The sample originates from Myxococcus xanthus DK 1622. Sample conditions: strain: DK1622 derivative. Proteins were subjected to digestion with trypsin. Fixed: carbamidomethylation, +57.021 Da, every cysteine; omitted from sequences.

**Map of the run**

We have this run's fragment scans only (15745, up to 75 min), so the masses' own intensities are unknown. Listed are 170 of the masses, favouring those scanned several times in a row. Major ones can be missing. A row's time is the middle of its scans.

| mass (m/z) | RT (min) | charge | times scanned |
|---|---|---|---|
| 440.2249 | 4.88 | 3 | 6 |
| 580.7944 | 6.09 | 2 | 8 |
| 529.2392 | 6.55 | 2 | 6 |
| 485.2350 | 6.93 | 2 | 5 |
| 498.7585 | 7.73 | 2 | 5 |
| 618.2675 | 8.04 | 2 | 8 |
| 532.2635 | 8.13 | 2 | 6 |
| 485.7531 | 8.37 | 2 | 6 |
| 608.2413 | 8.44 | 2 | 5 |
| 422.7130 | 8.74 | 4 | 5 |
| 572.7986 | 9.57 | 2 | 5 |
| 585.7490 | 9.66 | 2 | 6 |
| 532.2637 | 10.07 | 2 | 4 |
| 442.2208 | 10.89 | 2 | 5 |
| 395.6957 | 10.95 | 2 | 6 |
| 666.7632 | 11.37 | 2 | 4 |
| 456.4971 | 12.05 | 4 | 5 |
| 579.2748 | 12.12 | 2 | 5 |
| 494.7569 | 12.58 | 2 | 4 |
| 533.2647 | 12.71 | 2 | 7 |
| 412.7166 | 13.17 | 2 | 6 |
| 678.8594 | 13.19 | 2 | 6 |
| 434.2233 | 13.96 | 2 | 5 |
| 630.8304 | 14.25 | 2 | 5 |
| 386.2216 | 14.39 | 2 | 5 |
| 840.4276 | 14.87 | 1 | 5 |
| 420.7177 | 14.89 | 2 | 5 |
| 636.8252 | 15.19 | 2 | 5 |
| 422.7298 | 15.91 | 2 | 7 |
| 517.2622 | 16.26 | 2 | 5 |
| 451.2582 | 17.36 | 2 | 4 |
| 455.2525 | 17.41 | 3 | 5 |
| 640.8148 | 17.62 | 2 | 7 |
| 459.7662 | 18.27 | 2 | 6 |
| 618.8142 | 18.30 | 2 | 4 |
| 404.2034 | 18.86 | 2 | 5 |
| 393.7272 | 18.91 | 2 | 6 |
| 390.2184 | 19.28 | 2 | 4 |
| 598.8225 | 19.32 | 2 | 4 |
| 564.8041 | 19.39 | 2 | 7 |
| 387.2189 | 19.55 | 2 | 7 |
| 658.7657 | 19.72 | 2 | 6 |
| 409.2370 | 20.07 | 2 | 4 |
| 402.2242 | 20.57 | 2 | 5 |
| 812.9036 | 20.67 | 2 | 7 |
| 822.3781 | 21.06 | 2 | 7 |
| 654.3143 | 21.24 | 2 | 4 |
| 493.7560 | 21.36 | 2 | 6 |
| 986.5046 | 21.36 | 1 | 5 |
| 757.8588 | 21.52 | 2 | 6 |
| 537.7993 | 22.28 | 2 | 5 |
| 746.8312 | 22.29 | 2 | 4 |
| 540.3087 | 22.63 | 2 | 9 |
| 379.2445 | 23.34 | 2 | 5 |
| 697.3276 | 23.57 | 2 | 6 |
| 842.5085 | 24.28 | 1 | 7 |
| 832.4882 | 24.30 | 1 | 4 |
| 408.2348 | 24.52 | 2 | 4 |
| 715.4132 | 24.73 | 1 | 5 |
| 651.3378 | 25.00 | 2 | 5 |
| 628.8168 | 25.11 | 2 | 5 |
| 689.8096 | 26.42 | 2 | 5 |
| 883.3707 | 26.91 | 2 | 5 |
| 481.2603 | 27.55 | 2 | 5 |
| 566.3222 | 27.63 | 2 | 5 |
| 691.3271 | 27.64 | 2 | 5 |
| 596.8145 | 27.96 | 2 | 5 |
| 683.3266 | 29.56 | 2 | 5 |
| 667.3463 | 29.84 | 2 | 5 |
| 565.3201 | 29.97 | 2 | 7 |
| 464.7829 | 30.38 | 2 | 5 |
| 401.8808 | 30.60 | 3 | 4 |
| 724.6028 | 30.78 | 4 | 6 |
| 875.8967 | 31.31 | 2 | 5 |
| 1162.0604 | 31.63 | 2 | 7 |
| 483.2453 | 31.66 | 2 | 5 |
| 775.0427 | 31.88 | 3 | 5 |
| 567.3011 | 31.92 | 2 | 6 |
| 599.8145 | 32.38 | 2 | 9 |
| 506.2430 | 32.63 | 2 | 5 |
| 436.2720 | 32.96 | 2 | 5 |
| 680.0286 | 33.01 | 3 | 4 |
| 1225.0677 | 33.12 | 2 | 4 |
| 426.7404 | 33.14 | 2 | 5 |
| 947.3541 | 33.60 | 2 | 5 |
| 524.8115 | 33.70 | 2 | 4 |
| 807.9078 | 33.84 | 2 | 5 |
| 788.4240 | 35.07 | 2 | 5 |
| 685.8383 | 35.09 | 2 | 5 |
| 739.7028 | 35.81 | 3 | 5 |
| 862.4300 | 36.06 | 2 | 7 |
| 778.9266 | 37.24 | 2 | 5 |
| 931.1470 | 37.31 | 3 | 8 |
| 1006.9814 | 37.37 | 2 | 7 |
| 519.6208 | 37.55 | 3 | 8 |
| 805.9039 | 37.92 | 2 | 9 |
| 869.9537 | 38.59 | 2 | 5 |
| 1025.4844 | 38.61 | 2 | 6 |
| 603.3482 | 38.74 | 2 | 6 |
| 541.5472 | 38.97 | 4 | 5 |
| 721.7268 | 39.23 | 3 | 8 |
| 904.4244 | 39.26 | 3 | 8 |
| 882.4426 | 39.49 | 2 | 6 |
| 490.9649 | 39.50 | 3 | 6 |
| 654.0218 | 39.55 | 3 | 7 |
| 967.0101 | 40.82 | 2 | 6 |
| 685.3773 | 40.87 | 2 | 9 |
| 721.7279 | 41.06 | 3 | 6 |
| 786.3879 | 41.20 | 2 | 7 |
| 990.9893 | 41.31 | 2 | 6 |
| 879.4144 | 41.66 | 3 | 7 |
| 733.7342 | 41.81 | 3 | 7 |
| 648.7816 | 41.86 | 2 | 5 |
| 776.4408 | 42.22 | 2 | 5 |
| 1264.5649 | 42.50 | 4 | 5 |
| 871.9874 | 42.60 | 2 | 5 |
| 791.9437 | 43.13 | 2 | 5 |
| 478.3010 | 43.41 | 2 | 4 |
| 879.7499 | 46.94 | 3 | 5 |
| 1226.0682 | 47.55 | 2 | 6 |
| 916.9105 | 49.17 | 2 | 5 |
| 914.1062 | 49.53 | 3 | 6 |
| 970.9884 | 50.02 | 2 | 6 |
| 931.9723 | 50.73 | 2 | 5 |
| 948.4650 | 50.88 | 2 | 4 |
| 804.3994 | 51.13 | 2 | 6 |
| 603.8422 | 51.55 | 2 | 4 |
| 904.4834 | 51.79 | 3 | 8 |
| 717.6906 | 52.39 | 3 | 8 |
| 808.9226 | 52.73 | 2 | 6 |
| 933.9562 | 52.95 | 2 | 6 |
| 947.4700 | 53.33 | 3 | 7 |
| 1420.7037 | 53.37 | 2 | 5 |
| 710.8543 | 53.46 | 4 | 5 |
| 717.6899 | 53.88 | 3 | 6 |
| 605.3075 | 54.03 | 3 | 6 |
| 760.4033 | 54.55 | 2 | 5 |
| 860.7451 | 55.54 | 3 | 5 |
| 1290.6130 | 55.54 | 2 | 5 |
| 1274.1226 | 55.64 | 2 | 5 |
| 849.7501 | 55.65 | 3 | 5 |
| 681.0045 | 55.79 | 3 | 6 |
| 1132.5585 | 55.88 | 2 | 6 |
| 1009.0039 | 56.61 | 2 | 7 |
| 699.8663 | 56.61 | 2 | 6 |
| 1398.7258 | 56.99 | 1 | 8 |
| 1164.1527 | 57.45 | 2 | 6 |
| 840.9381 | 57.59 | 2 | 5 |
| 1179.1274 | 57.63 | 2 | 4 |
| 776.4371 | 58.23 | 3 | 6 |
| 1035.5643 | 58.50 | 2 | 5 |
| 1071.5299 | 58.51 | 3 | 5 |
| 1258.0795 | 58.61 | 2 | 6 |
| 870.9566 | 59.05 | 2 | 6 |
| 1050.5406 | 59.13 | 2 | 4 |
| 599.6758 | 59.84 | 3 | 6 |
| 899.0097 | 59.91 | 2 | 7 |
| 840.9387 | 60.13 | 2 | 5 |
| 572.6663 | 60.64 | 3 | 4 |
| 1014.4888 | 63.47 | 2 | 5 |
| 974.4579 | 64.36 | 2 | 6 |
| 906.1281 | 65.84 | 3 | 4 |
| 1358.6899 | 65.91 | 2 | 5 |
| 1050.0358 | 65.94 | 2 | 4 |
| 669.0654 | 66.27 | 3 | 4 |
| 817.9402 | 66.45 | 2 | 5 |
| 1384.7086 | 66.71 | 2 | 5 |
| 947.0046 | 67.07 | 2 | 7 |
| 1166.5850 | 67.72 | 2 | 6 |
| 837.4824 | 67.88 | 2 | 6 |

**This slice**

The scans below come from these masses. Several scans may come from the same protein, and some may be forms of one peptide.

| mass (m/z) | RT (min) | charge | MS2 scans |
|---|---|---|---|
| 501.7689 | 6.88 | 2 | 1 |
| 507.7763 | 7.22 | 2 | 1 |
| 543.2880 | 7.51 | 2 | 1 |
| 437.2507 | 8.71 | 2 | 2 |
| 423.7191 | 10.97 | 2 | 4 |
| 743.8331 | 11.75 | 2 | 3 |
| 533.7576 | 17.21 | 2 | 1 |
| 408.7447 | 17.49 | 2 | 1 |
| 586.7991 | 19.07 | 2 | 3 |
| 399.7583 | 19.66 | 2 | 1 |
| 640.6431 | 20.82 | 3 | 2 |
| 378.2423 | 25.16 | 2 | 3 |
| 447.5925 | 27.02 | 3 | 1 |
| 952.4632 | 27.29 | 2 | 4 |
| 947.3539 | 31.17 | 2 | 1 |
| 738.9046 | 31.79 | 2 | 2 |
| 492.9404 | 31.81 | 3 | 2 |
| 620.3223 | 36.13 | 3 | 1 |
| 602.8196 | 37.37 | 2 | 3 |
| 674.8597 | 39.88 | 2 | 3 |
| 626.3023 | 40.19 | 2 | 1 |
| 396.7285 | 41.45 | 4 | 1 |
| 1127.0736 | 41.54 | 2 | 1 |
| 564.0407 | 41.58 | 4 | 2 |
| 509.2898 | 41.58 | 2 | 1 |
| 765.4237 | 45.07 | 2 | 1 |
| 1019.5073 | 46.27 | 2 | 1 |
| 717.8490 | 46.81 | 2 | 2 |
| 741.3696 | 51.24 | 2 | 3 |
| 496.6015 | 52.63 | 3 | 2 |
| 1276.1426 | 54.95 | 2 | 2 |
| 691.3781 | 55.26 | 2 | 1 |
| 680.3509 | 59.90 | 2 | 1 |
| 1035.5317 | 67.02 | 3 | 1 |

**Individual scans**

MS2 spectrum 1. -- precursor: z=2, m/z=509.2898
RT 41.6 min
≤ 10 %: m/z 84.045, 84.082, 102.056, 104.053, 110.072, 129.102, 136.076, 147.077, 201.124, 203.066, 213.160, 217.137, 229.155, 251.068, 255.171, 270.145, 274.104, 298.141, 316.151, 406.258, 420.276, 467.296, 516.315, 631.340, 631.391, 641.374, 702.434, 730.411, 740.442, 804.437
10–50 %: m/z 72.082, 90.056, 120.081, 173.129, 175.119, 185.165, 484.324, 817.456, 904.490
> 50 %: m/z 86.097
Candidate sequences: {"ISDAFPVLR": "99%"}
From: Glutathione S-transferase family protein (MXAN_4035, Q1D559)
Peak labels:
m/z 72.082: imm V
m/z 86.097: imm L/I
m/z 120.081: imm F
m/z 173.129: a2
m/z 175.119: y1
m/z 185.165: internal-VL-28
m/z 201.124: b2
m/z 203.066: internal-SD
m/z 213.160: internal-VL
m/z 274.104: internal-SDA
m/z 298.141: b3-18
m/z 316.151: b3
m/z 467.296: y4-17
m/z 484.324: y4
m/z 631.391: y5
m/z 702.434: y6
m/z 817.456: y7
m/z 904.490: y8

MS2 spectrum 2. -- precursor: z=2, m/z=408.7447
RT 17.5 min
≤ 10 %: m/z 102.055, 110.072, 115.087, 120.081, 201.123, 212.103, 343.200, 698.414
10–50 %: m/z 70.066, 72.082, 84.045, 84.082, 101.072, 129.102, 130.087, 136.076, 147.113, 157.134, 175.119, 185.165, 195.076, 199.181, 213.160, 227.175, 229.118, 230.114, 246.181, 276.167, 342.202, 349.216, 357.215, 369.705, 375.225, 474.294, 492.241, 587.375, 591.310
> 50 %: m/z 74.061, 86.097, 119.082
Candidate sequences: {"TQLVEVK": "99%"}
From: Efflux transporter, HAE1 family, MFP subunit (MXAN_5031, Q1D2D7)
Peak labels:
m/z 72.082: imm V
m/z 74.061: a1
m/z 84.045: imm E-18
m/z 84.082: imm K-17
m/z 86.097: imm L/I
m/z 101.072: imm Q
m/z 102.055: imm E
m/z 129.102: y1-18
m/z 130.087: y1-17
m/z 147.113: y1
m/z 185.165: internal-LV-28
m/z 201.123: internal-VE-28
m/z 212.103: b2-18
m/z 213.160: internal-LV
m/z 229.118: internal-VE
m/z 230.114: b2
m/z 246.181: y2
m/z 342.202: internal-LVE
m/z 343.200: b3
m/z 349.216: y6-18(2+)
m/z 357.215: y3-18
m/z 375.225: y3
m/z 474.294: y4
m/z 587.375: y5
m/z 698.414: y6-17

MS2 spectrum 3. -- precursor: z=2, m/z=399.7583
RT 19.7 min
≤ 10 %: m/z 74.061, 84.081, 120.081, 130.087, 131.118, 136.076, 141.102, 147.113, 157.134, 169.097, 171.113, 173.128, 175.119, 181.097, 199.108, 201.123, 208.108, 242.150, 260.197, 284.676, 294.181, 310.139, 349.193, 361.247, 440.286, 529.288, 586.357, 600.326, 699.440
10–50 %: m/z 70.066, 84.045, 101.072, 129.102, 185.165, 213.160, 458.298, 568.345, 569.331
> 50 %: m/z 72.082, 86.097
Candidate sequences: {"VLQPTLK": "99%"}
From: Elongation factor P (efp, Q1D0B7)
Peak labels:
m/z 70.066: imm P
m/z 72.082: imm V
m/z 74.061: imm T
m/z 84.045: imm Q-17
m/z 84.081: imm K-17
m/z 86.097: imm L/I
m/z 101.072: imm Q
m/z 129.102: y1-18
m/z 130.087: y1-17
m/z 147.113: y1
m/z 171.113: internal-PT-28
m/z 181.097: internal-PT-18
m/z 185.165: a2
m/z 199.108: internal-PT
m/z 213.160: b2
m/z 242.150: internal-LQ
m/z 260.197: y2
m/z 284.676: y5-18(2+)
m/z 361.247: y3
m/z 440.286: y4-18
m/z 458.298: y4
m/z 568.345: y5-18
m/z 569.331: y5-17
m/z 586.357: y5
m/z 699.440: y6

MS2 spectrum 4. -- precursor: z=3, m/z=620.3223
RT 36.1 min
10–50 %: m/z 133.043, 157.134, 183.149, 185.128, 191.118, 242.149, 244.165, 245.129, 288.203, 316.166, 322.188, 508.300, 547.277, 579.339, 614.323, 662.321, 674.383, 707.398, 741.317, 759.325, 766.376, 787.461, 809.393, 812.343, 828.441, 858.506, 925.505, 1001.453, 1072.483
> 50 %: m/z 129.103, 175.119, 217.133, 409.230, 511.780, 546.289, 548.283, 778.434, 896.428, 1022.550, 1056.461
Candidate sequences: {"EGVSRDDLEALKEELR": "90%"}
From: TIGR04551 family protein (MXAN_5931, Q1CZV5)
Peak labels:
m/z 175.119: y1
m/z 288.203: y2
m/z 546.289: y4
m/z 614.323: precursor-18(3+)
m/z 674.383: y5
m/z 741.317: b7-18
m/z 759.325: b7
m/z 787.461: y6
m/z 828.441: y14-17(2+)
m/z 858.506: y7
m/z 1001.453: b9
m/z 1072.483: b10
Likely also present: AFPFAQAVPHR (2+), giving b3 316.166, y3 409.230, y4 508.300, y5 579.339, y6 707.398, y7 778.434, y8 925.505, y9 1022.550

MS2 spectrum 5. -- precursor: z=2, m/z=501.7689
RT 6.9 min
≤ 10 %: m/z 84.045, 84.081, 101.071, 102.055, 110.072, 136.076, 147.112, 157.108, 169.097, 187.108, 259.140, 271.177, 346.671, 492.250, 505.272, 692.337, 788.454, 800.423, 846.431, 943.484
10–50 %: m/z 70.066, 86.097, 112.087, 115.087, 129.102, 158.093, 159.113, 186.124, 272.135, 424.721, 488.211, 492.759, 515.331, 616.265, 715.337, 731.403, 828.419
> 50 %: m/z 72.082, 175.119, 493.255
Candidate sequences: {"RDTDQVIR": "99%"}
From: TIGR04551 family protein (MXAN_5931, Q1CZV5)
Peak labels:
m/z 72.082: imm V
m/z 84.045: imm Q-17
m/z 86.097: imm L/I
m/z 101.071: imm Q
m/z 112.087: imm R-17
m/z 157.108: y1-18
m/z 158.093: y1-17
m/z 175.119: y1
m/z 271.177: y2-17
m/z 272.135: b2
m/z 488.211: b4
m/z 492.759: precursor-18(2+)
m/z 493.255: precursor-17(2+)
m/z 515.331: y4
m/z 616.265: b5
m/z 715.337: b6
m/z 731.403: y6
m/z 800.423: a7
m/z 828.419: b7
m/z 846.431: y7

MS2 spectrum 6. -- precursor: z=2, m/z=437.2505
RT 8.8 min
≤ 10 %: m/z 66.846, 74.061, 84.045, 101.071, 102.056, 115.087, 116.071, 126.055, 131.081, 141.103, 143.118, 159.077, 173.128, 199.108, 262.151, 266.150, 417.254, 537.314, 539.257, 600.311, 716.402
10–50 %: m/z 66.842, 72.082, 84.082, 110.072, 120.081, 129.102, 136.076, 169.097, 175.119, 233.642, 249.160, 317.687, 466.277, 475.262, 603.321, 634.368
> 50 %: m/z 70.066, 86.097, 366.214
Candidate sequences: {"AAPPAPPPR": "99%"}
From: Efflux transporter, HAE1 family, MFP subunit (MXAN_5031, Q1D2D7)
Peak labels:
m/z 70.066: imm P
m/z 115.087: a2
m/z 141.103: internal-AP-28
m/z 169.097: internal-AP
m/z 175.119: y1
m/z 233.642: y4(2+)
m/z 266.150: internal-APP
m/z 317.687: y6(2+)
m/z 366.214: y7(2+)
m/z 466.277: y4
m/z 537.314: y5
m/z 634.368: y6

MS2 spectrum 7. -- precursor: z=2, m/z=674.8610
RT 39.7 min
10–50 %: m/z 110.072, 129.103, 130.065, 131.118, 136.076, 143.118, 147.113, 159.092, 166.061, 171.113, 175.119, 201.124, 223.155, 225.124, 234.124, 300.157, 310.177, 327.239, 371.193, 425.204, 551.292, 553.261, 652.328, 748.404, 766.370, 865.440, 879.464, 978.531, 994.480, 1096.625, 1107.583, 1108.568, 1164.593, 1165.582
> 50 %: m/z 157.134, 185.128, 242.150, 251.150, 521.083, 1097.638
Candidate sequences: {"ALGLEVNVGADYK": "99%"}
From: TIGR04551 family protein (MXAN_5931, Q1CZV5)
Peak labels:
m/z 129.103: y1-18
m/z 136.076: imm Y
m/z 143.118: internal-LG-28
m/z 147.113: y1
m/z 157.134: a2
m/z 171.113: internal-LG
m/z 185.128: b2
m/z 242.150: b3
m/z 300.157: internal-GLE
m/z 310.177: y2
m/z 425.204: y3
m/z 553.261: y5
m/z 652.328: y6
m/z 766.370: y7
m/z 865.440: y8
m/z 994.480: y9
m/z 1164.593: y11

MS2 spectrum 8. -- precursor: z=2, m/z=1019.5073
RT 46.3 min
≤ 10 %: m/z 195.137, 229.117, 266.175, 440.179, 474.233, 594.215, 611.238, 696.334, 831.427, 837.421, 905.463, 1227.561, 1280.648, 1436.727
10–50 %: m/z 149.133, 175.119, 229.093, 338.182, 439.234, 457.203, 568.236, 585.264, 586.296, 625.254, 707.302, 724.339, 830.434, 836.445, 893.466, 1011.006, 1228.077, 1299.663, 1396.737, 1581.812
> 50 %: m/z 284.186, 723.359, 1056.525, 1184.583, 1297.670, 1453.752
Candidate sequences: {"LDNNQGVLQYGLHFTYR": "99%"}
From: TIGR04551 family protein (MXAN_5931, Q1CZV5)
Peak labels:
m/z 175.119: y1
m/z 229.093: internal-NN
m/z 229.117: b2
m/z 338.182: y2
m/z 439.234: y3
m/z 440.179: b4-17
m/z 457.203: b4
m/z 568.236: b5-17
m/z 585.264: b5
m/z 586.296: y4
m/z 625.254: b6-17
m/z 723.359: y5
m/z 724.339: b7-17
m/z 836.445: y6
m/z 837.421: b8-17
m/z 893.466: y7
m/z 905.463: y15(2+)
m/z 1011.006: precursor-17(2+)
m/z 1056.525: y8
m/z 1184.583: y9
m/z 1280.648: y10-17
m/z 1297.670: y10
m/z 1396.737: y11
m/z 1436.727: y12-17
m/z 1453.752: y12
m/z 1581.812: y13

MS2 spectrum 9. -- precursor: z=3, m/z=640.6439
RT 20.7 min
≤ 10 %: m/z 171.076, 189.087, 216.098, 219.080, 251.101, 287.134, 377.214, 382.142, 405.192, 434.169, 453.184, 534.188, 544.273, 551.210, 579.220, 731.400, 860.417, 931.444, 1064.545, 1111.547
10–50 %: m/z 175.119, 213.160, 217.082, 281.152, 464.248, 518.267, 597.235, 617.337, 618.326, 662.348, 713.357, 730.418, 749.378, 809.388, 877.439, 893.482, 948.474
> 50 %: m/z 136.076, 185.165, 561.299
Candidate sequences: {"VIYSQAM(+15.99)YAQSTPSTTR": "99%"}
From: TIGR04551 family protein (MXAN_5931, Q1CZV5)
Peak labels:
m/z 136.076: imm Y
m/z 171.076: internal-ST-18
m/z 175.119: y1
m/z 185.165: a2
m/z 189.087: internal-ST
m/z 213.160: b2
m/z 216.098: internal-SQ
m/z 219.080: internal-AM(+15.99)
m/z 251.101: internal-YS
m/z 281.152: y5(2+)
m/z 287.134: internal-SQA
m/z 377.214: y3
m/z 382.142: internal-AM(+15.99)Y
m/z 434.169: internal-SQAM(+15.99)
m/z 464.248: y4
m/z 544.273: y5-17
m/z 561.299: y5
m/z 662.348: b6
m/z 749.378: y7
m/z 809.388: b7
m/z 860.417: y8-17
m/z 877.439: y8
m/z 931.444: y9-17
m/z 948.474: y9
m/z 1111.547: y10
Likely also present: SEGNYIVTGANR (2+), giving b2 217.082, y5 518.267, b5 551.210, y6 617.337, y7 730.418, y8 893.482, y10 1064.545

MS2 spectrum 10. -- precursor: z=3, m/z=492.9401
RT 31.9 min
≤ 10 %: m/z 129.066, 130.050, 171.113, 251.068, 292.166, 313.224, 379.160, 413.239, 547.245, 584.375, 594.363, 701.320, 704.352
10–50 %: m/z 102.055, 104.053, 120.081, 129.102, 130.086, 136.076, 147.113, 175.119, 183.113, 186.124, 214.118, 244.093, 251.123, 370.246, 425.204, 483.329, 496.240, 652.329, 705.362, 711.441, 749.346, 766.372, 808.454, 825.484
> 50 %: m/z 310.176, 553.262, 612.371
Relative to scan 7, the neutral mass is about 128.09 Da heavier. Recurring here: that scan's y1, y2, y3, y5, y6 and y7. Shifted by that mass: that scan's b2 to 313.224 (b3 here), b3 to 370.246 (b4 here).
Candidate sequences: {"KALGLEVNVGADYK": "99%"}
From: TIGR04551 family protein (MXAN_5931, Q1CZV5)
Peak labels:
m/z 102.055: imm E
m/z 129.066: internal-GA
m/z 129.102: y1-18
m/z 130.086: y1-17
m/z 136.076: imm Y
m/z 147.113: y1
m/z 171.113: internal-LG
m/z 183.113: b2-17
m/z 186.124: internal-VN-28
m/z 214.118: internal-VN
m/z 244.093: internal-GAD
m/z 292.166: y2-18
m/z 310.176: y2
m/z 313.224: b3
m/z 370.246: b4
m/z 413.239: internal-LGLE
m/z 425.204: y3
m/z 483.329: b5
m/z 496.240: y4
m/z 553.262: y5
m/z 584.375: a6
m/z 594.363: b6-18
m/z 612.371: b6
m/z 652.329: y6
m/z 711.441: b7
m/z 749.346: y7-17
m/z 766.372: y7
m/z 808.454: b8-17
m/z 825.484: b8

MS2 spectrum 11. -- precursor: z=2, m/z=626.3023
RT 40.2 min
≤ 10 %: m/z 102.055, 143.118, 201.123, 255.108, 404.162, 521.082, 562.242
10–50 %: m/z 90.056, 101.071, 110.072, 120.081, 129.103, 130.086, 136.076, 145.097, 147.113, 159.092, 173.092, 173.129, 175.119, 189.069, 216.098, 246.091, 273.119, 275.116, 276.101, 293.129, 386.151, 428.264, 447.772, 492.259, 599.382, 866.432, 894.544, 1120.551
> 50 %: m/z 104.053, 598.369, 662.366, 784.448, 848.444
Candidate sequences: {"MGSQWGLGM(+15.99)LR": "99%"}
From: TIGR04551 family protein (MXAN_5931, Q1CZV5)
Peak labels:
m/z 101.071: imm Q
m/z 104.053: imm M
m/z 159.092: imm W
m/z 175.119: y1
m/z 189.069: b2
m/z 255.108: internal-GSQ-18
m/z 273.119: internal-GSQ
m/z 276.101: b3
m/z 386.151: b4-18
m/z 404.162: b4
m/z 428.264: y4-64
m/z 492.259: y4
m/z 598.369: y6-64
m/z 662.366: y6
m/z 784.448: y7-64
m/z 848.444: y7
m/z 1120.551: y10

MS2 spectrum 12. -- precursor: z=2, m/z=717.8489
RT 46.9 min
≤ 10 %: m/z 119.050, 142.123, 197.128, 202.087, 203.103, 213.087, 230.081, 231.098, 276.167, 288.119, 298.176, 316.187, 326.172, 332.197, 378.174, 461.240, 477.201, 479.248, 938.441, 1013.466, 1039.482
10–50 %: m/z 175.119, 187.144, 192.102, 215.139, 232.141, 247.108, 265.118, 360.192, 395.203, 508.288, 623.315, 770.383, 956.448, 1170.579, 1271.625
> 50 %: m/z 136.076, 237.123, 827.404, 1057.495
Candidate sequences: {"YTITEGFDIYGR": "99%"}
From: TIGR04551 family protein (MXAN_5931, Q1CZV5)
Peak labels:
m/z 136.076: imm Y
m/z 175.119: y1
m/z 187.144: internal-TI-28
m/z 197.128: internal-TI-18
m/z 203.103: internal-TE-28
m/z 213.087: internal-TE-18
m/z 215.139: internal-TI
m/z 231.098: internal-TE
m/z 232.141: y2
m/z 237.123: a2
m/z 247.108: b2-18
m/z 265.118: b2
m/z 288.119: internal-TEG
m/z 298.176: internal-TIT-18
m/z 316.187: internal-TIT
m/z 360.192: b3-18
m/z 378.174: y3-17
m/z 395.203: y3
m/z 461.240: b4-18
m/z 479.248: b4
m/z 508.288: y4
m/z 623.315: y5
m/z 770.383: y6
m/z 827.404: y7
m/z 938.441: y8-18
m/z 956.448: y8
m/z 1039.482: y9-18
m/z 1057.495: y9
m/z 1170.579: y10
m/z 1271.625: y11

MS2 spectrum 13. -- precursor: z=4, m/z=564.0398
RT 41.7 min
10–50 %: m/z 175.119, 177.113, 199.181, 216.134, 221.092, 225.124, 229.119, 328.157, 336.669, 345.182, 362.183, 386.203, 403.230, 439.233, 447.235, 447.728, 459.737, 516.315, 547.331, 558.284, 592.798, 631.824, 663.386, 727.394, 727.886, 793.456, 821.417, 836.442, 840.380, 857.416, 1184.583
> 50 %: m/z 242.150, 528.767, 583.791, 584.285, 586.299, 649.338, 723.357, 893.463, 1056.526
Against scan 8, this peptide measures about 215.13 Da heavier. The peaks in common include that scan's y1, y3, y4, y5, y6, y7, y8 and y9.
Candidate sequences: {"SKLDNNQGVLQYGLHFTYR": "99%"}
From: TIGR04551 family protein (MXAN_5931, Q1CZV5)
Peak labels:
m/z 175.119: y1
m/z 216.134: b2
m/z 221.092: internal-YG
m/z 229.119: internal-LD
m/z 242.150: internal-LQ
m/z 328.157: b6-17(2+)
m/z 336.669: b6(2+)
m/z 362.183: y5(2+)
m/z 439.233: y3
m/z 447.235: y7(2+)
m/z 528.767: y8(2+)
m/z 558.284: b5
m/z 583.791: y9-18(2+)
m/z 584.285: y9-17(2+)
m/z 586.299: y4
m/z 592.798: y9(2+)
m/z 649.338: y10(2+)
m/z 723.357: y5
m/z 836.442: y6
m/z 840.380: b8-17
m/z 857.416: b8
m/z 893.463: y7
m/z 1056.526: y8
m/z 1184.583: y9

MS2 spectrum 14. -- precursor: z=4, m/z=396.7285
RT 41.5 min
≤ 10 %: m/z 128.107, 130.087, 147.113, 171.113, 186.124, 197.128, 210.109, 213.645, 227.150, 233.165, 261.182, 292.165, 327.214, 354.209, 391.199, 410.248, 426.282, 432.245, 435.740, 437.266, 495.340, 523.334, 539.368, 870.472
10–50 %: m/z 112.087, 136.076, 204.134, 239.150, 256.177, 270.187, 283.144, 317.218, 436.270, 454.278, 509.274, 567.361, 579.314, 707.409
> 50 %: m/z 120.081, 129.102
Candidate sequences: {"VRPTLFYKFDLGK": "99%"}
From: TIGR04551 family protein (MXAN_5931, Q1CZV5)
Peak labels:
m/z 112.087: imm R-17
m/z 120.081: b2-17(2+)
m/z 129.102: y1-18
m/z 130.087: y1-17
m/z 136.076: imm Y
m/z 147.113: y1
m/z 171.113: internal-LG
m/z 186.124: y2-18
m/z 204.134: y2
m/z 239.150: b2-17
m/z 256.177: b2
m/z 292.165: internal-YK
m/z 317.218: y3
m/z 354.209: y6(2+)
m/z 391.199: internal-KFD
m/z 426.282: a4
m/z 432.245: y4
m/z 435.740: y7(2+)
m/z 436.270: b4-18
m/z 454.278: b4
m/z 509.274: y8(2+)
m/z 539.368: a5
m/z 567.361: b5
m/z 579.314: y5
m/z 707.409: y6
m/z 870.472: y7

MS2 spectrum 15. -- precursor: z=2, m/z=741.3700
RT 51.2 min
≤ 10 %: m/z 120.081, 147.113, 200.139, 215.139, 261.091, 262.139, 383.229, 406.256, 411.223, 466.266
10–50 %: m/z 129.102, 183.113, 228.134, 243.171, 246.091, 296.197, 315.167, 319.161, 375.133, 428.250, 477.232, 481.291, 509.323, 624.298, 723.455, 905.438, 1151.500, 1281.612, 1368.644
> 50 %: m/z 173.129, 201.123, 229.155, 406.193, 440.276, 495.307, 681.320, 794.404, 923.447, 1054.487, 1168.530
Candidate sequences: {"LSLNMELGFASGDK": "99%"}
From: TIGR04551 family protein (MXAN_5931, Q1CZV5)
Peak labels:
m/z 120.081: imm F
m/z 129.102: y1-18
m/z 147.113: y1
m/z 173.129: a2
m/z 183.113: b2-18
m/z 200.139: internal-LN-28
m/z 201.123: b2
m/z 228.134: internal-LN
m/z 246.091: internal-NM
m/z 261.091: internal-ME
m/z 262.139: y2
m/z 296.197: b3-18
m/z 315.167: internal-SLN
m/z 319.161: y3
m/z 375.133: internal-NME
m/z 406.193: y4
m/z 411.223: b4-17
m/z 428.250: b4
m/z 477.232: y5
m/z 624.298: y6
m/z 681.320: y7
m/z 794.404: y8
m/z 905.438: y9-18
m/z 923.447: y9
m/z 1054.487: y10
m/z 1151.500: y11-17
m/z 1168.530: y11
m/z 1281.612: y12
m/z 1368.644: y13

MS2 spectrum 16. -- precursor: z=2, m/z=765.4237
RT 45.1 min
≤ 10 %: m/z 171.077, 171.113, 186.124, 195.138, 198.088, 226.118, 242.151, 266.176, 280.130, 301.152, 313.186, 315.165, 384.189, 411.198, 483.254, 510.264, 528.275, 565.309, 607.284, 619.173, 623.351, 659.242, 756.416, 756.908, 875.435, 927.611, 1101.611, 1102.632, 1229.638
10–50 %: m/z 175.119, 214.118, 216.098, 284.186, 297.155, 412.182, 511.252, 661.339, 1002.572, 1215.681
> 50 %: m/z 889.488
Candidate sequences: {"QSVNVLPQVAGYVR": "90%"}
From: Efflux transporter, HAE1 family, MFP subunit (MXAN_5031, Q1D2D7)
Peak labels:
m/z 171.113: internal-VA
m/z 175.119: y1
m/z 186.124: internal-VN-28
m/z 198.088: b2-18
m/z 214.118: internal-VN
m/z 216.098: b2
m/z 226.118: internal-PQ
m/z 297.155: b3-18
m/z 301.152: internal-SVN
m/z 313.186: internal-VNV
m/z 315.165: b3
m/z 411.198: b4-18
m/z 412.182: b4-17
m/z 510.264: b5-18
m/z 511.252: b5-17
m/z 528.275: b5
m/z 565.309: y5
m/z 623.351: b6-18
m/z 756.416: precursor-18(2+)
m/z 756.908: precursor-17(2+)
m/z 889.488: y8
m/z 1002.572: y9
m/z 1215.681: y11

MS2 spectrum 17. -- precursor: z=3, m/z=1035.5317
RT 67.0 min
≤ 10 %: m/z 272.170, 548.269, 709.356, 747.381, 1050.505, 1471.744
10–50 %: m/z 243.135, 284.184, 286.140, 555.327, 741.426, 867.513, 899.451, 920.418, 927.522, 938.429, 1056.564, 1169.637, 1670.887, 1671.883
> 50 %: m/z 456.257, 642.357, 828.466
Candidate sequences: {"LGDYVGMTTPLTSVAQSDVLEVSVSVPSPR": "90%"}
From: Efflux transporter, HAE1 family, MFP subunit (MXAN_5031, Q1D2D7)
Peak labels:
m/z 243.135: internal-LE
m/z 272.170: y2
m/z 286.140: b3
m/z 456.257: y4
m/z 548.269: b5
m/z 555.327: y5
m/z 642.357: y6
m/z 741.426: y7
m/z 828.466: y8
m/z 920.418: b9-18
m/z 927.522: y9
m/z 938.429: b9
m/z 1056.564: y10
m/z 1169.637: y11

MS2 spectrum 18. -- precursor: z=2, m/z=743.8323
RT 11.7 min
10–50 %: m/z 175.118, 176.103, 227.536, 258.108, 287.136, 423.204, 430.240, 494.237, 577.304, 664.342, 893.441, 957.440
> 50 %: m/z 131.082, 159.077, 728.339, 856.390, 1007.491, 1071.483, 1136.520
Candidate sequences: {"SAQENTQSFATM(+15.99)R": "99%"}
From: TIGR04551 family protein (MXAN_5931, Q1CZV5)
Peak labels:
m/z 131.082: a2
m/z 159.077: b2
m/z 175.118: y1
m/z 258.108: internal-QE
m/z 287.136: b3
m/z 423.204: y3
m/z 430.240: y4-64
m/z 494.237: y4
m/z 577.304: y5-64
m/z 664.342: y6-64
m/z 728.339: y6
m/z 856.390: y7
m/z 893.441: y8-64
m/z 957.440: y8
m/z 1007.491: y9-64
m/z 1071.483: y9

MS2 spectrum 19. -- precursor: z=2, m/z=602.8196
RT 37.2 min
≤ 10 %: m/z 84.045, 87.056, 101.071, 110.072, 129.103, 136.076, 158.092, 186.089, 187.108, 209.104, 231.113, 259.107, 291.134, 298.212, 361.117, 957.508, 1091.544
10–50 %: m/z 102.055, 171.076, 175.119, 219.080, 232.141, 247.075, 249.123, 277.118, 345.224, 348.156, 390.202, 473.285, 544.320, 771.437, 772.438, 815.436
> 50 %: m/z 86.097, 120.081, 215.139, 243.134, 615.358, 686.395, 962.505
Candidate sequences: {"LEFEAAAQLGR": "99%"}
From: TIGR04551 family protein (MXAN_5931, Q1CZV5)
Peak labels:
m/z 84.045: imm E-18
m/z 86.097: imm L/I
m/z 101.071: imm Q
m/z 102.055: imm E
m/z 120.081: imm F
m/z 158.092: y1-17
m/z 175.119: y1
m/z 215.139: a2
m/z 232.141: y2
m/z 243.134: b2
m/z 249.123: internal-EF-28
m/z 259.107: internal-EF-18
m/z 277.118: internal-EF
m/z 345.224: y3
m/z 348.156: internal-FEA
m/z 390.202: b3
m/z 473.285: y4
m/z 544.320: y5
m/z 615.358: y6
m/z 686.395: y7
m/z 815.436: y8
m/z 962.505: y9
m/z 1091.544: y10

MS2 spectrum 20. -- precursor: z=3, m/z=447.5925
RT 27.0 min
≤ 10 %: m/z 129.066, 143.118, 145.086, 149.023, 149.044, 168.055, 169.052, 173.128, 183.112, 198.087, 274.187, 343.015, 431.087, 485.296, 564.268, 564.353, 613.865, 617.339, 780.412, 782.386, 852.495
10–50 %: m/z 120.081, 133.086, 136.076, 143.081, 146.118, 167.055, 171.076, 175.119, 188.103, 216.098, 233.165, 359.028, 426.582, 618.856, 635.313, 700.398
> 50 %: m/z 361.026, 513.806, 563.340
Candidate sequences: {"NTVGLRPSELVR": "99%"}
From: Efflux transporter, HAE1 family, MFP subunit (MXAN_5031, Q1D2D7)
Peak labels:
m/z 175.119: y1
m/z 188.103: a2
m/z 198.087: b2-18
m/z 216.098: b2
m/z 274.187: y2
m/z 485.296: y8(2+)
m/z 513.806: y9(2+)
m/z 563.340: y10(2+)
m/z 613.865: y11(2+)
m/z 700.398: y6

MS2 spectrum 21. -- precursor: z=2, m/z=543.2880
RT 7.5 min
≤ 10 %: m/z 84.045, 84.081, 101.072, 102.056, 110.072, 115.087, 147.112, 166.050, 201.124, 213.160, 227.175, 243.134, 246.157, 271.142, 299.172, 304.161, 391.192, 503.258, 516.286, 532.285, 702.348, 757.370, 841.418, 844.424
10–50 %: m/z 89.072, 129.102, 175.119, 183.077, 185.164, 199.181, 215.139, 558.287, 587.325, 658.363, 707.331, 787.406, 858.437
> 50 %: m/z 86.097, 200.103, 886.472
Candidate sequences: {"AQVEAAQAAAR": "99%"}
From: Efflux transporter, HAE1 family, MFP subunit (MXAN_5031, Q1D2D7)
Peak labels:
m/z 84.045: imm E-18
m/z 101.072: imm Q
m/z 102.056: imm E
m/z 175.119: y1
m/z 183.077: b2-17
m/z 200.103: b2
m/z 246.157: y2
m/z 271.142: internal-AAQ
m/z 299.172: b3
m/z 516.286: y5
m/z 587.325: y6
m/z 658.363: y7
m/z 787.406: y8
m/z 886.472: y9

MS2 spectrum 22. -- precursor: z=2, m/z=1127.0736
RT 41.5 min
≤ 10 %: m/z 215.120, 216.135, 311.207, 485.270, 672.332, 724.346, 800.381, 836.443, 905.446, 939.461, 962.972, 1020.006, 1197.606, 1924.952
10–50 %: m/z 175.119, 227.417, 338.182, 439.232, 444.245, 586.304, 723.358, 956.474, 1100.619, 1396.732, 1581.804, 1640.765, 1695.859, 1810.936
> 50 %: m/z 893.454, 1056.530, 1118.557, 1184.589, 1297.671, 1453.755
Same neutral mass as scan 13, at another charge and at about the same time. Shared peaks include scan 13's y1, y3, y4, y5, y6, y7, y8 and y9.
Candidate sequences: {"SKLDNNQGVLQYGLHFTYR": "99%"}
From: TIGR04551 family protein (MXAN_5931, Q1CZV5)
Peak labels:
m/z 175.119: y1
m/z 216.135: b2
m/z 311.207: b3-18
m/z 338.182: y2
m/z 439.232: y3
m/z 444.245: b4
m/z 586.304: y4
m/z 672.332: b6
m/z 723.358: y5
m/z 800.381: b7
m/z 836.443: y6
m/z 893.454: y7
m/z 905.446: y15(2+)
m/z 939.461: b9-17
m/z 956.474: b9
m/z 962.972: y16(2+)
m/z 1056.530: y8
m/z 1118.557: precursor-17(2+)
m/z 1184.589: y9
m/z 1197.606: b11
m/z 1297.671: y10
m/z 1396.732: y11
m/z 1453.755: y12
m/z 1581.804: y13
m/z 1695.859: y14
m/z 1924.952: y16

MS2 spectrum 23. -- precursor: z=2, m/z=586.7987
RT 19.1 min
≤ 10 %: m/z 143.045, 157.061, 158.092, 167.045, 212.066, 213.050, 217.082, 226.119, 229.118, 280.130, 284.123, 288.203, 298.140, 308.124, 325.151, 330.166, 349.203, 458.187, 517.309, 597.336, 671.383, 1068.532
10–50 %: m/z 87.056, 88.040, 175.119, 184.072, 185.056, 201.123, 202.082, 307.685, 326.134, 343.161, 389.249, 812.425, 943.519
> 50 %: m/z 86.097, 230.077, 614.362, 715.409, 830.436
Candidate sequences: {"NDLDTPQTIR": "99%"}
From: TIGR04551 family protein (MXAN_5931, Q1CZV5)
Peak labels:
m/z 86.097: imm L/I
m/z 87.056: a1
m/z 88.040: imm D
m/z 158.092: y1-17
m/z 175.119: y1
m/z 201.123: internal-DL-28
m/z 202.082: a2
m/z 212.066: b2-18
m/z 213.050: b2-17
m/z 217.082: internal-DT
m/z 226.119: internal-PQ
m/z 229.118: internal-DL
m/z 230.077: b2
m/z 288.203: y2
m/z 307.685: y5(2+)
m/z 325.151: b3-18
m/z 326.134: b3-17
m/z 330.166: internal-LDT
m/z 343.161: b3
m/z 349.203: y6-18(2+)
m/z 389.249: y3
m/z 458.187: b4
m/z 517.309: y4
m/z 597.336: y5-17
m/z 614.362: y5
m/z 715.409: y6
m/z 812.425: y7-18
m/z 830.436: y7
m/z 943.519: y8

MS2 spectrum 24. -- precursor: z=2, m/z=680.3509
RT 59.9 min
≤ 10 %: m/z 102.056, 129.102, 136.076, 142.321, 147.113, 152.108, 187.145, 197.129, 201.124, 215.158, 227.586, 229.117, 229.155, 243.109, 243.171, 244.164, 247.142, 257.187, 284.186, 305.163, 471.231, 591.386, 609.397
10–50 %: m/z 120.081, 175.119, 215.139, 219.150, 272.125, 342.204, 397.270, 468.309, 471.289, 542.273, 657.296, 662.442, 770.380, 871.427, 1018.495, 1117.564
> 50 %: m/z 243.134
Candidate sequences: {"LEVFTLDGYFR": "99%"}
From: TIGR04551 family protein (MXAN_5931, Q1CZV5)
Peak labels:
m/z 102.056: imm E
m/z 120.081: imm F
m/z 136.076: imm Y
m/z 175.119: y1
m/z 201.124: internal-EV-28
m/z 215.139: a2
m/z 219.150: internal-VF-28
m/z 229.117: internal-EV
m/z 243.134: b2
m/z 247.142: internal-VF
m/z 305.163: y2-17
m/z 342.204: b3
m/z 542.273: y4
m/z 657.296: y5
m/z 770.380: y6
m/z 871.427: y7
m/z 1018.495: y8
m/z 1117.564: y9

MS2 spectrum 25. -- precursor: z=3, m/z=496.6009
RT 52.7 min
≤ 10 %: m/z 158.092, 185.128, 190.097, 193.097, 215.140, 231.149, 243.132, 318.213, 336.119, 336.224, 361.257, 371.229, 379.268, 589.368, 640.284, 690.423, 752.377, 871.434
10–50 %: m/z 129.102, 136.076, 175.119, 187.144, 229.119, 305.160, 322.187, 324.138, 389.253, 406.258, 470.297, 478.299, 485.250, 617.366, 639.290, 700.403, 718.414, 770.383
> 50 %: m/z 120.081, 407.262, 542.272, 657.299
Compared with scan 24, the neutral mass is about 128.09 Da heavier. Shared peaks include that scan's y1, y4, y5, y6 and y7. Shifted by that mass: scan 24's b2 to 371.229 (b3 here), b3 to 470.297 (b4 here).
Candidate sequences: {"KLEVFTLDGYFR": "99%"}
From: TIGR04551 family protein (MXAN_5931, Q1CZV5)
Peak labels:
m/z 120.081: imm F
m/z 136.076: imm Y
m/z 158.092: y1-17
m/z 175.119: y1
m/z 187.144: internal-TL-28
m/z 215.140: internal-TL
m/z 229.119: internal-EV
m/z 243.132: y3(2+)
m/z 305.160: y2-17
m/z 322.187: y2
m/z 336.119: internal-DGY
m/z 371.229: b3
m/z 470.297: b4
m/z 485.250: y3
m/z 542.272: y4
m/z 589.368: a5
m/z 617.366: b5
m/z 639.290: y5-18
m/z 657.299: y5
m/z 690.423: a6
m/z 700.403: b6-18
m/z 718.414: b6
m/z 752.377: y6-18
m/z 770.383: y6
m/z 871.434: y7

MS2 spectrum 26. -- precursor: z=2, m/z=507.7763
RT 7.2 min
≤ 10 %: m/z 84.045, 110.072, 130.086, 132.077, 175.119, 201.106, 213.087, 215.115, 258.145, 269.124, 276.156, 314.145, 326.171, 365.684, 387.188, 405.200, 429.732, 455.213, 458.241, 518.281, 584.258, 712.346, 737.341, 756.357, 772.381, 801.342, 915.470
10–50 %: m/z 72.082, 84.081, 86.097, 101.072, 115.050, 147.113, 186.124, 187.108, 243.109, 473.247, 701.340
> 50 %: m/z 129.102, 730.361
Candidate sequences: {"VGKPDIEEK": "99%"}
From: Elongation factor P (efp, Q1D0B7)
Peak labels:
m/z 72.082: imm V
m/z 84.045: imm E-18
m/z 84.081: imm K-17
m/z 86.097: imm L/I
m/z 129.102: a2
m/z 130.086: y1-17
m/z 147.113: y1
m/z 186.124: internal-GK
m/z 213.087: internal-PD
m/z 258.145: y2-18
m/z 276.156: y2
m/z 326.171: internal-PDI
m/z 365.684: y6(2+)
m/z 387.188: y3-18
m/z 405.200: y3
m/z 429.732: y7(2+)
m/z 455.213: internal-PDIE
m/z 458.241: y8(2+)
m/z 518.281: y4
m/z 584.258: internal-PDIEE
m/z 712.346: y6-18
m/z 730.361: y6
m/z 915.470: y8
Likely also present: GGQAPMPSNR (2+), giving b2 115.050, y1 175.119, b3 243.109, b4 314.145, y4 473.247, y6 701.340, y7 772.381

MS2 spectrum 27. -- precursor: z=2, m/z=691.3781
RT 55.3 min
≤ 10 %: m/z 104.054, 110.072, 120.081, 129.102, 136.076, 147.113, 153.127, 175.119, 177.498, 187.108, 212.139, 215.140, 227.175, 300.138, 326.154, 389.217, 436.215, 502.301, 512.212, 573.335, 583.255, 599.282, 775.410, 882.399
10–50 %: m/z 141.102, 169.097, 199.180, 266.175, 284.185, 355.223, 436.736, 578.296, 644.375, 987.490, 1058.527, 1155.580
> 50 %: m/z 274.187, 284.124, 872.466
Candidate sequences: {"LLPADPMAALDVR": "99%"}
From: Glutathione S-transferase family protein (MXAN_4035, Q1D559)
Peak labels:
m/z 104.054: imm M
m/z 141.102: internal-PA-28
m/z 169.097: internal-PA
m/z 175.119: y1
m/z 199.180: a2
m/z 227.175: b2
m/z 274.187: y2
m/z 284.124: internal-PAD
m/z 300.138: internal-PMA
m/z 389.217: y3
m/z 436.736: y8(2+)
m/z 502.301: y4
m/z 573.335: y5
m/z 578.296: y11(2+)
m/z 583.255: internal-PADPMA
m/z 599.282: internal-PMAALD
m/z 644.375: y6
m/z 775.410: y7
m/z 872.466: y8
m/z 987.490: y9
m/z 1058.527: y10
m/z 1155.580: y11

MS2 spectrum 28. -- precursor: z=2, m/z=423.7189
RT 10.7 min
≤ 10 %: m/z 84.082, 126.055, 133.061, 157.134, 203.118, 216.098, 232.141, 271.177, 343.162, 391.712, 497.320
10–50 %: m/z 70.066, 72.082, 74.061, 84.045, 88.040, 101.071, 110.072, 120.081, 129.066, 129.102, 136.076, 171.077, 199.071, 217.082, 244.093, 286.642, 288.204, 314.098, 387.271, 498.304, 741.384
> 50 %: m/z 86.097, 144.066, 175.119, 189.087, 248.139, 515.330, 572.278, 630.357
Candidate sequences: {"DTDQVIR": "99%"}
From: TIGR04551 family protein (MXAN_5931, Q1CZV5)
Peak labels:
m/z 72.082: imm V
m/z 74.061: imm T
m/z 84.045: imm Q-17
m/z 86.097: imm L/I
m/z 88.040: a1
m/z 101.071: imm Q
m/z 175.119: y1
m/z 189.087: a2
m/z 199.071: b2-18
m/z 216.098: internal-DQ-28
m/z 217.082: b2
m/z 244.093: internal-DQ
m/z 271.177: y2-17
m/z 288.204: y2
m/z 314.098: b3-18
m/z 343.162: internal-DQV
m/z 387.271: y3
m/z 497.320: y4-18
m/z 498.304: y4-17
m/z 515.330: y4
m/z 630.357: y5

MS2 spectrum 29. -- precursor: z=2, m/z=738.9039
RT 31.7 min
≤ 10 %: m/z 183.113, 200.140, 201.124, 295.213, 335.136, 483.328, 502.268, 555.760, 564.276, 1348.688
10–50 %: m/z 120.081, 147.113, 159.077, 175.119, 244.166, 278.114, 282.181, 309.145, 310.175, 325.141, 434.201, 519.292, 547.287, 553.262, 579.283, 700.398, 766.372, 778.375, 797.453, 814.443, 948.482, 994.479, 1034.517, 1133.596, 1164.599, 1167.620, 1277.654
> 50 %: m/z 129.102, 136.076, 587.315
Same neutral mass as scan 10, in a different charge state and at about the same time. Recurring here: scan 10's b5, y1, y2, y5 and y7.
Candidate sequences: {"KALGLEVNVGADYK": "99%"}
From: TIGR04551 family protein (MXAN_5931, Q1CZV5)
Peak labels:
m/z 129.102: y1-18
m/z 136.076: imm Y
m/z 147.113: y1
m/z 183.113: b2-17
m/z 200.140: b2
m/z 295.213: b3-18
m/z 310.175: y2
m/z 483.328: b5
m/z 553.262: y5
m/z 766.372: y7
m/z 994.479: y9
m/z 1164.599: y11
m/z 1167.620: b12
m/z 1277.654: y12
m/z 1348.688: y13

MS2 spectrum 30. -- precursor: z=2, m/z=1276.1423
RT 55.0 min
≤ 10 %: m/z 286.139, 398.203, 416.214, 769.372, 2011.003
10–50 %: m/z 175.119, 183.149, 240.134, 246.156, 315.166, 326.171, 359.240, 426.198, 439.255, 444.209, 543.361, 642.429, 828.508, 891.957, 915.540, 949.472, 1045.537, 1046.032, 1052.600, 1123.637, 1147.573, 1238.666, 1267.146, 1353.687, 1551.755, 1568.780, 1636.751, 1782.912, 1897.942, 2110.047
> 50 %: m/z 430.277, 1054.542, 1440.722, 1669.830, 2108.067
Candidate sequences: {"GTVGEPIDLTQSDDAHSWVIAIAR": "99%"}
From: TIGR04551 family protein (MXAN_5931, Q1CZV5)
Peak labels:
m/z 175.119: y1
m/z 240.134: b3-18
m/z 246.156: y2
m/z 286.139: internal-VGE
m/z 315.166: b4
m/z 326.171: internal-PID
m/z 359.240: y3
m/z 416.214: a5
m/z 426.198: b5-18
m/z 430.277: y4
m/z 439.255: internal-PIDL
m/z 444.209: b5
m/z 543.361: y5
m/z 642.429: y6
m/z 769.372: b8
m/z 828.508: y7
m/z 891.957: y16(2+)
m/z 915.540: y8
m/z 949.472: y17(2+)
m/z 1045.537: y19-18(2+)
m/z 1046.032: y19-17(2+)
m/z 1052.600: y9
m/z 1054.542: y19(2+)
m/z 1123.637: y10
m/z 1147.573: y21(2+)
m/z 1238.666: y11
m/z 1267.146: precursor-18(2+)
m/z 1353.687: y12
m/z 1440.722: y13
m/z 1551.755: y14-17
m/z 1568.780: y14
m/z 1636.751: b16
m/z 1669.830: y15
m/z 1782.912: y16
m/z 1897.942: y17
m/z 2108.067: y19

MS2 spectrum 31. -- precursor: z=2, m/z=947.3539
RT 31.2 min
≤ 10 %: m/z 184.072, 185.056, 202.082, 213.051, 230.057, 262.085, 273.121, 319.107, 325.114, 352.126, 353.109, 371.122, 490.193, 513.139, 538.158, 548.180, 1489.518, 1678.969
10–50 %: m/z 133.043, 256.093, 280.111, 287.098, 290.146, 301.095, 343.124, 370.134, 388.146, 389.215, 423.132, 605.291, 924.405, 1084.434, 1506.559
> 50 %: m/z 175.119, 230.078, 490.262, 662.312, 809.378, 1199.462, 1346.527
Candidate sequences: {"NDGTCFDCDFGDTVDR": "99%"}
From: TIGR04551 family protein (MXAN_5931, Q1CZV5)
Peak labels:
m/z 133.043: imm C(cam)
m/z 175.119: y1
m/z 202.082: a2
m/z 213.051: b2-17
m/z 230.078: b2
m/z 262.085: internal-TC
m/z 273.121: y2-17
m/z 287.098: b3
m/z 290.146: y2
m/z 301.095: internal-GTC-18
m/z 319.107: internal-GTC
m/z 370.134: b4-18
m/z 371.122: b4-17
m/z 388.146: b4
m/z 389.215: y3
m/z 423.132: internal-CFD
m/z 490.262: y4
m/z 538.158: internal-FDCD
m/z 548.180: b5
m/z 605.291: y5
m/z 662.312: y6
m/z 809.378: y7
m/z 924.405: y8
m/z 1084.434: y9
m/z 1199.462: y10
m/z 1346.527: y11
m/z 1506.559: y12

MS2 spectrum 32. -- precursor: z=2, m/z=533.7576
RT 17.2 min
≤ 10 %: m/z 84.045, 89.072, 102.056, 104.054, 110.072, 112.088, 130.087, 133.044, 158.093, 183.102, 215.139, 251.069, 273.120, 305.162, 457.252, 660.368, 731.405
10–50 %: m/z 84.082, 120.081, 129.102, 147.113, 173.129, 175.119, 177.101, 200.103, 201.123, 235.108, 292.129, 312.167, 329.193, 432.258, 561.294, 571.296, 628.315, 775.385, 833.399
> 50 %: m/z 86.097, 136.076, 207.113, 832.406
Candidate sequences: {"AYGFGNQPGR": "99%"}
From: TIGR04551 family protein (MXAN_5931, Q1CZV5)
Peak labels:
m/z 84.045: imm Q-17
m/z 112.088: imm R-17
m/z 120.081: imm F
m/z 136.076: imm Y
m/z 158.093: y1-17
m/z 175.119: y1
m/z 207.113: a2
m/z 235.108: b2
m/z 292.129: b3
m/z 312.167: y3-17
m/z 329.193: y3
m/z 457.252: y4
m/z 571.296: y5
m/z 628.315: y6
m/z 775.385: y7
m/z 832.406: y8

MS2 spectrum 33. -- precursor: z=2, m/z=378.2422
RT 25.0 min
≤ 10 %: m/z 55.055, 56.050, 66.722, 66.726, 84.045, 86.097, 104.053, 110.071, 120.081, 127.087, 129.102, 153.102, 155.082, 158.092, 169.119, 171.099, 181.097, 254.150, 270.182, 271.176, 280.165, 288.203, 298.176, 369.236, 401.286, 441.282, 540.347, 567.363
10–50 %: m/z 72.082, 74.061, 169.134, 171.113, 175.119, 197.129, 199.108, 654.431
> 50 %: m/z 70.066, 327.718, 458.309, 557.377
Candidate sequences: {"TPVGILR": "99%"}
From: TIGR04551 family protein (MXAN_5931, Q1CZV5)
Peak labels:
m/z 70.066: imm P
m/z 72.082: imm V
m/z 74.061: a1
m/z 86.097: imm L/I
m/z 158.092: y1-17
m/z 169.134: internal-PV-28
m/z 171.113: a2
m/z 175.119: y1
m/z 181.097: b2-18
m/z 197.129: internal-PV
m/z 199.108: b2
m/z 254.150: internal-PVG
m/z 270.182: a3
m/z 271.176: y2-17
m/z 280.165: b3-18
m/z 288.203: y2
m/z 298.176: b3
m/z 327.718: y6(2+)
m/z 369.236: precursor-18(2+)
m/z 401.286: y3
m/z 441.282: y4-17
m/z 458.309: y4
m/z 540.347: y5-17
m/z 557.377: y5
m/z 654.431: y6

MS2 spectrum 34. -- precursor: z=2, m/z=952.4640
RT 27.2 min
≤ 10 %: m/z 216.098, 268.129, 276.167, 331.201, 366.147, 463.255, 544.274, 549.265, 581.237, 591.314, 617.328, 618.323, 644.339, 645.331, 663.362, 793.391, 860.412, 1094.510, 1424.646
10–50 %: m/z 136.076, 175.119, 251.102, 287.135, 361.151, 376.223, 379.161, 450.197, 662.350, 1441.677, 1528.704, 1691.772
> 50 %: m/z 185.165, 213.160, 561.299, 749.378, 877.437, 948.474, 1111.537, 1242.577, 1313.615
Against scan 9, this peptide measures about 16.00 Da lighter. The peaks in common include that scan's b2, b6, y1, y5, y7, y8, y9 and y10. Moved by the same mass: that scan's b7 to 793.391.
Candidate sequences: {"VIYSQAMYAQSTPSTTR": "99%"}
From: TIGR04551 family protein (MXAN_5931, Q1CZV5)
Peak labels:
m/z 136.076: imm Y
m/z 175.119: y1
m/z 185.165: a2
m/z 213.160: b2
m/z 216.098: internal-SQ
m/z 251.102: internal-YS
m/z 276.167: y2
m/z 287.135: internal-SQA
m/z 361.151: internal-YSQ-18
m/z 366.147: internal-AMY
m/z 376.223: b3
m/z 379.161: internal-YSQ
m/z 450.197: internal-YSQA
m/z 463.255: b4
m/z 544.274: y5-17
m/z 561.299: y5
m/z 591.314: b5
m/z 644.339: b6-18
m/z 662.350: b6
m/z 749.378: y7
m/z 793.391: b7
m/z 860.412: y8-17
m/z 877.437: y8
m/z 948.474: y9
m/z 1094.510: y10-17
m/z 1111.537: y10
m/z 1242.577: b11
m/z 1313.615: y12
m/z 1424.646: y13-17
m/z 1441.677: y13
m/z 1528.704: y14
m/z 1691.772: y15

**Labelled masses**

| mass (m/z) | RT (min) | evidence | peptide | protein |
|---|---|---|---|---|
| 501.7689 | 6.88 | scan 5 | RDTDQVIR | TIGR04551 family protein (Q1CZV5) |
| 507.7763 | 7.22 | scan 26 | VGKPDIEEK | efp |
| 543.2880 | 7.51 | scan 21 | AQVEAAQAAAR | Efflux transporter, HAE1 family, MFP subunit (Q1D2D7) |
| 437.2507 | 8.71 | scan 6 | AAPPAPPPR | Efflux transporter, HAE1 family, MFP subunit (Q1D2D7) |
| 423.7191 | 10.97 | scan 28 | DTDQVIR | TIGR04551 family protein (Q1CZV5) |
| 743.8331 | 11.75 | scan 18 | SAQENTQSFATM(+15.99)R | TIGR04551 family protein (Q1CZV5) |
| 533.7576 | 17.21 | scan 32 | AYGFGNQPGR | TIGR04551 family protein (Q1CZV5) |
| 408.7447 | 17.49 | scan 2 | TQLVEVK | Efflux transporter, HAE1 family, MFP subunit (Q1D2D7) |
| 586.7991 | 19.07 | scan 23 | NDLDTPQTIR | TIGR04551 family protein (Q1CZV5) |
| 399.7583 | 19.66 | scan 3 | VLQPTLK | efp |
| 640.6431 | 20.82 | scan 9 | VIYSQAM(+15.99)YAQSTPSTTR | TIGR04551 family protein (Q1CZV5) |
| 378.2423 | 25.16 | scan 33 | TPVGILR | TIGR04551 family protein (Q1CZV5) |
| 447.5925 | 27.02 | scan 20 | NTVGLRPSELVR | Efflux transporter, HAE1 family, MFP subunit (Q1D2D7) |
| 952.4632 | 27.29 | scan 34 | VIYSQAMYAQSTPSTTR | TIGR04551 family protein (Q1CZV5) |
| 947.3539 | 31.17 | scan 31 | NDGTCFDCDFGDTVDR | TIGR04551 family protein (Q1CZV5) |
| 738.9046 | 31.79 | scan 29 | KALGLEVNVGADYK | TIGR04551 family protein (Q1CZV5) |
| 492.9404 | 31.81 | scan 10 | KALGLEVNVGADYK | TIGR04551 family protein (Q1CZV5) |
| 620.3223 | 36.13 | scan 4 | EGVSRDDLEALKEELR | TIGR04551 family protein (Q1CZV5) |
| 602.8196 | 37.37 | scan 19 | LEFEAAAQLGR | TIGR04551 family protein (Q1CZV5) |
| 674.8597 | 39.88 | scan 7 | ALGLEVNVGADYK | TIGR04551 family protein (Q1CZV5) |
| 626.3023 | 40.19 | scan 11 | MGSQWGLGM(+15.99)LR | TIGR04551 family protein (Q1CZV5) |
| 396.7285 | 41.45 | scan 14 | VRPTLFYKFDLGK | TIGR04551 family protein (Q1CZV5) |
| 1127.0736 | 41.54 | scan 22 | SKLDNNQGVLQYGLHFTYR | TIGR04551 family protein (Q1CZV5) |
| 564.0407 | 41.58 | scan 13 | SKLDNNQGVLQYGLHFTYR | TIGR04551 family protein (Q1CZV5) |
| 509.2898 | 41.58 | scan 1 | ISDAFPVLR | Glutathione S-transferase family protein (Q1D559) |
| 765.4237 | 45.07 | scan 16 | QSVNVLPQVAGYVR | Efflux transporter, HAE1 family, MFP subunit (Q1D2D7) |
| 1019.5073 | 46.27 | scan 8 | LDNNQGVLQYGLHFTYR | TIGR04551 family protein (Q1CZV5) |
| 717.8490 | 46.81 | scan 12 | YTITEGFDIYGR | TIGR04551 family protein (Q1CZV5) |
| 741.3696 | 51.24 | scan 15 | LSLNMELGFASGDK | TIGR04551 family protein (Q1CZV5) |
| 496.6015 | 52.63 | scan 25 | KLEVFTLDGYFR | TIGR04551 family protein (Q1CZV5) |
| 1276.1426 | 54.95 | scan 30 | GTVGEPIDLTQSDDAHSWVIAIAR | TIGR04551 family protein (Q1CZV5) |
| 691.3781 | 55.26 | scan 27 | LLPADPMAALDVR | Glutathione S-transferase family protein (Q1D559) |
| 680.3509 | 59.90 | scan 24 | LEVFTLDGYFR | TIGR04551 family protein (Q1CZV5) |
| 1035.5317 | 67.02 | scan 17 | LGDYVGMTTPLTSVAQSDVLEVSVSVPSPR | Efflux transporter, HAE1 family, MFP subunit (Q1D2D7) |

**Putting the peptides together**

- Scans 1 and 27: 2 peptides of Glutathione S-transferase family protein (MXAN_4035, Q1D559). These scans cover residues 83-95 and 178-186 of its 220 residues.
- Scans 2, 6, 16, 17, 20 and 21: 6 peptides of Efflux transporter, HAE1 family, MFP subunit (MXAN_5031, Q1D2D7). These scans cover residues 18-26, 52-65, 136-146, 179-208, 244-250 and 255-266 of its 377 residues.
- Scans 3 and 26: 2 peptides of Elongation factor P (efp, Q1D0B7). These scans cover residues 52-58 and 63-71 of its 192 residues.
- Scans 4, 5, 7, 8, 9, 10, 11, 12, 13, 14, 15, 18, 19, 22, 23, 24, 25, 28, 29, 30, 31, 32, 33 and 34: 21 peptides of TIGR04551 family protein (MXAN_5931, Q1CZV5). These scans cover residues 125-140, 168-192, 205-217, 289-295, 299-325, 354-404, 445-455, 495-518, 584-626 and 655-664 of its 671 residues.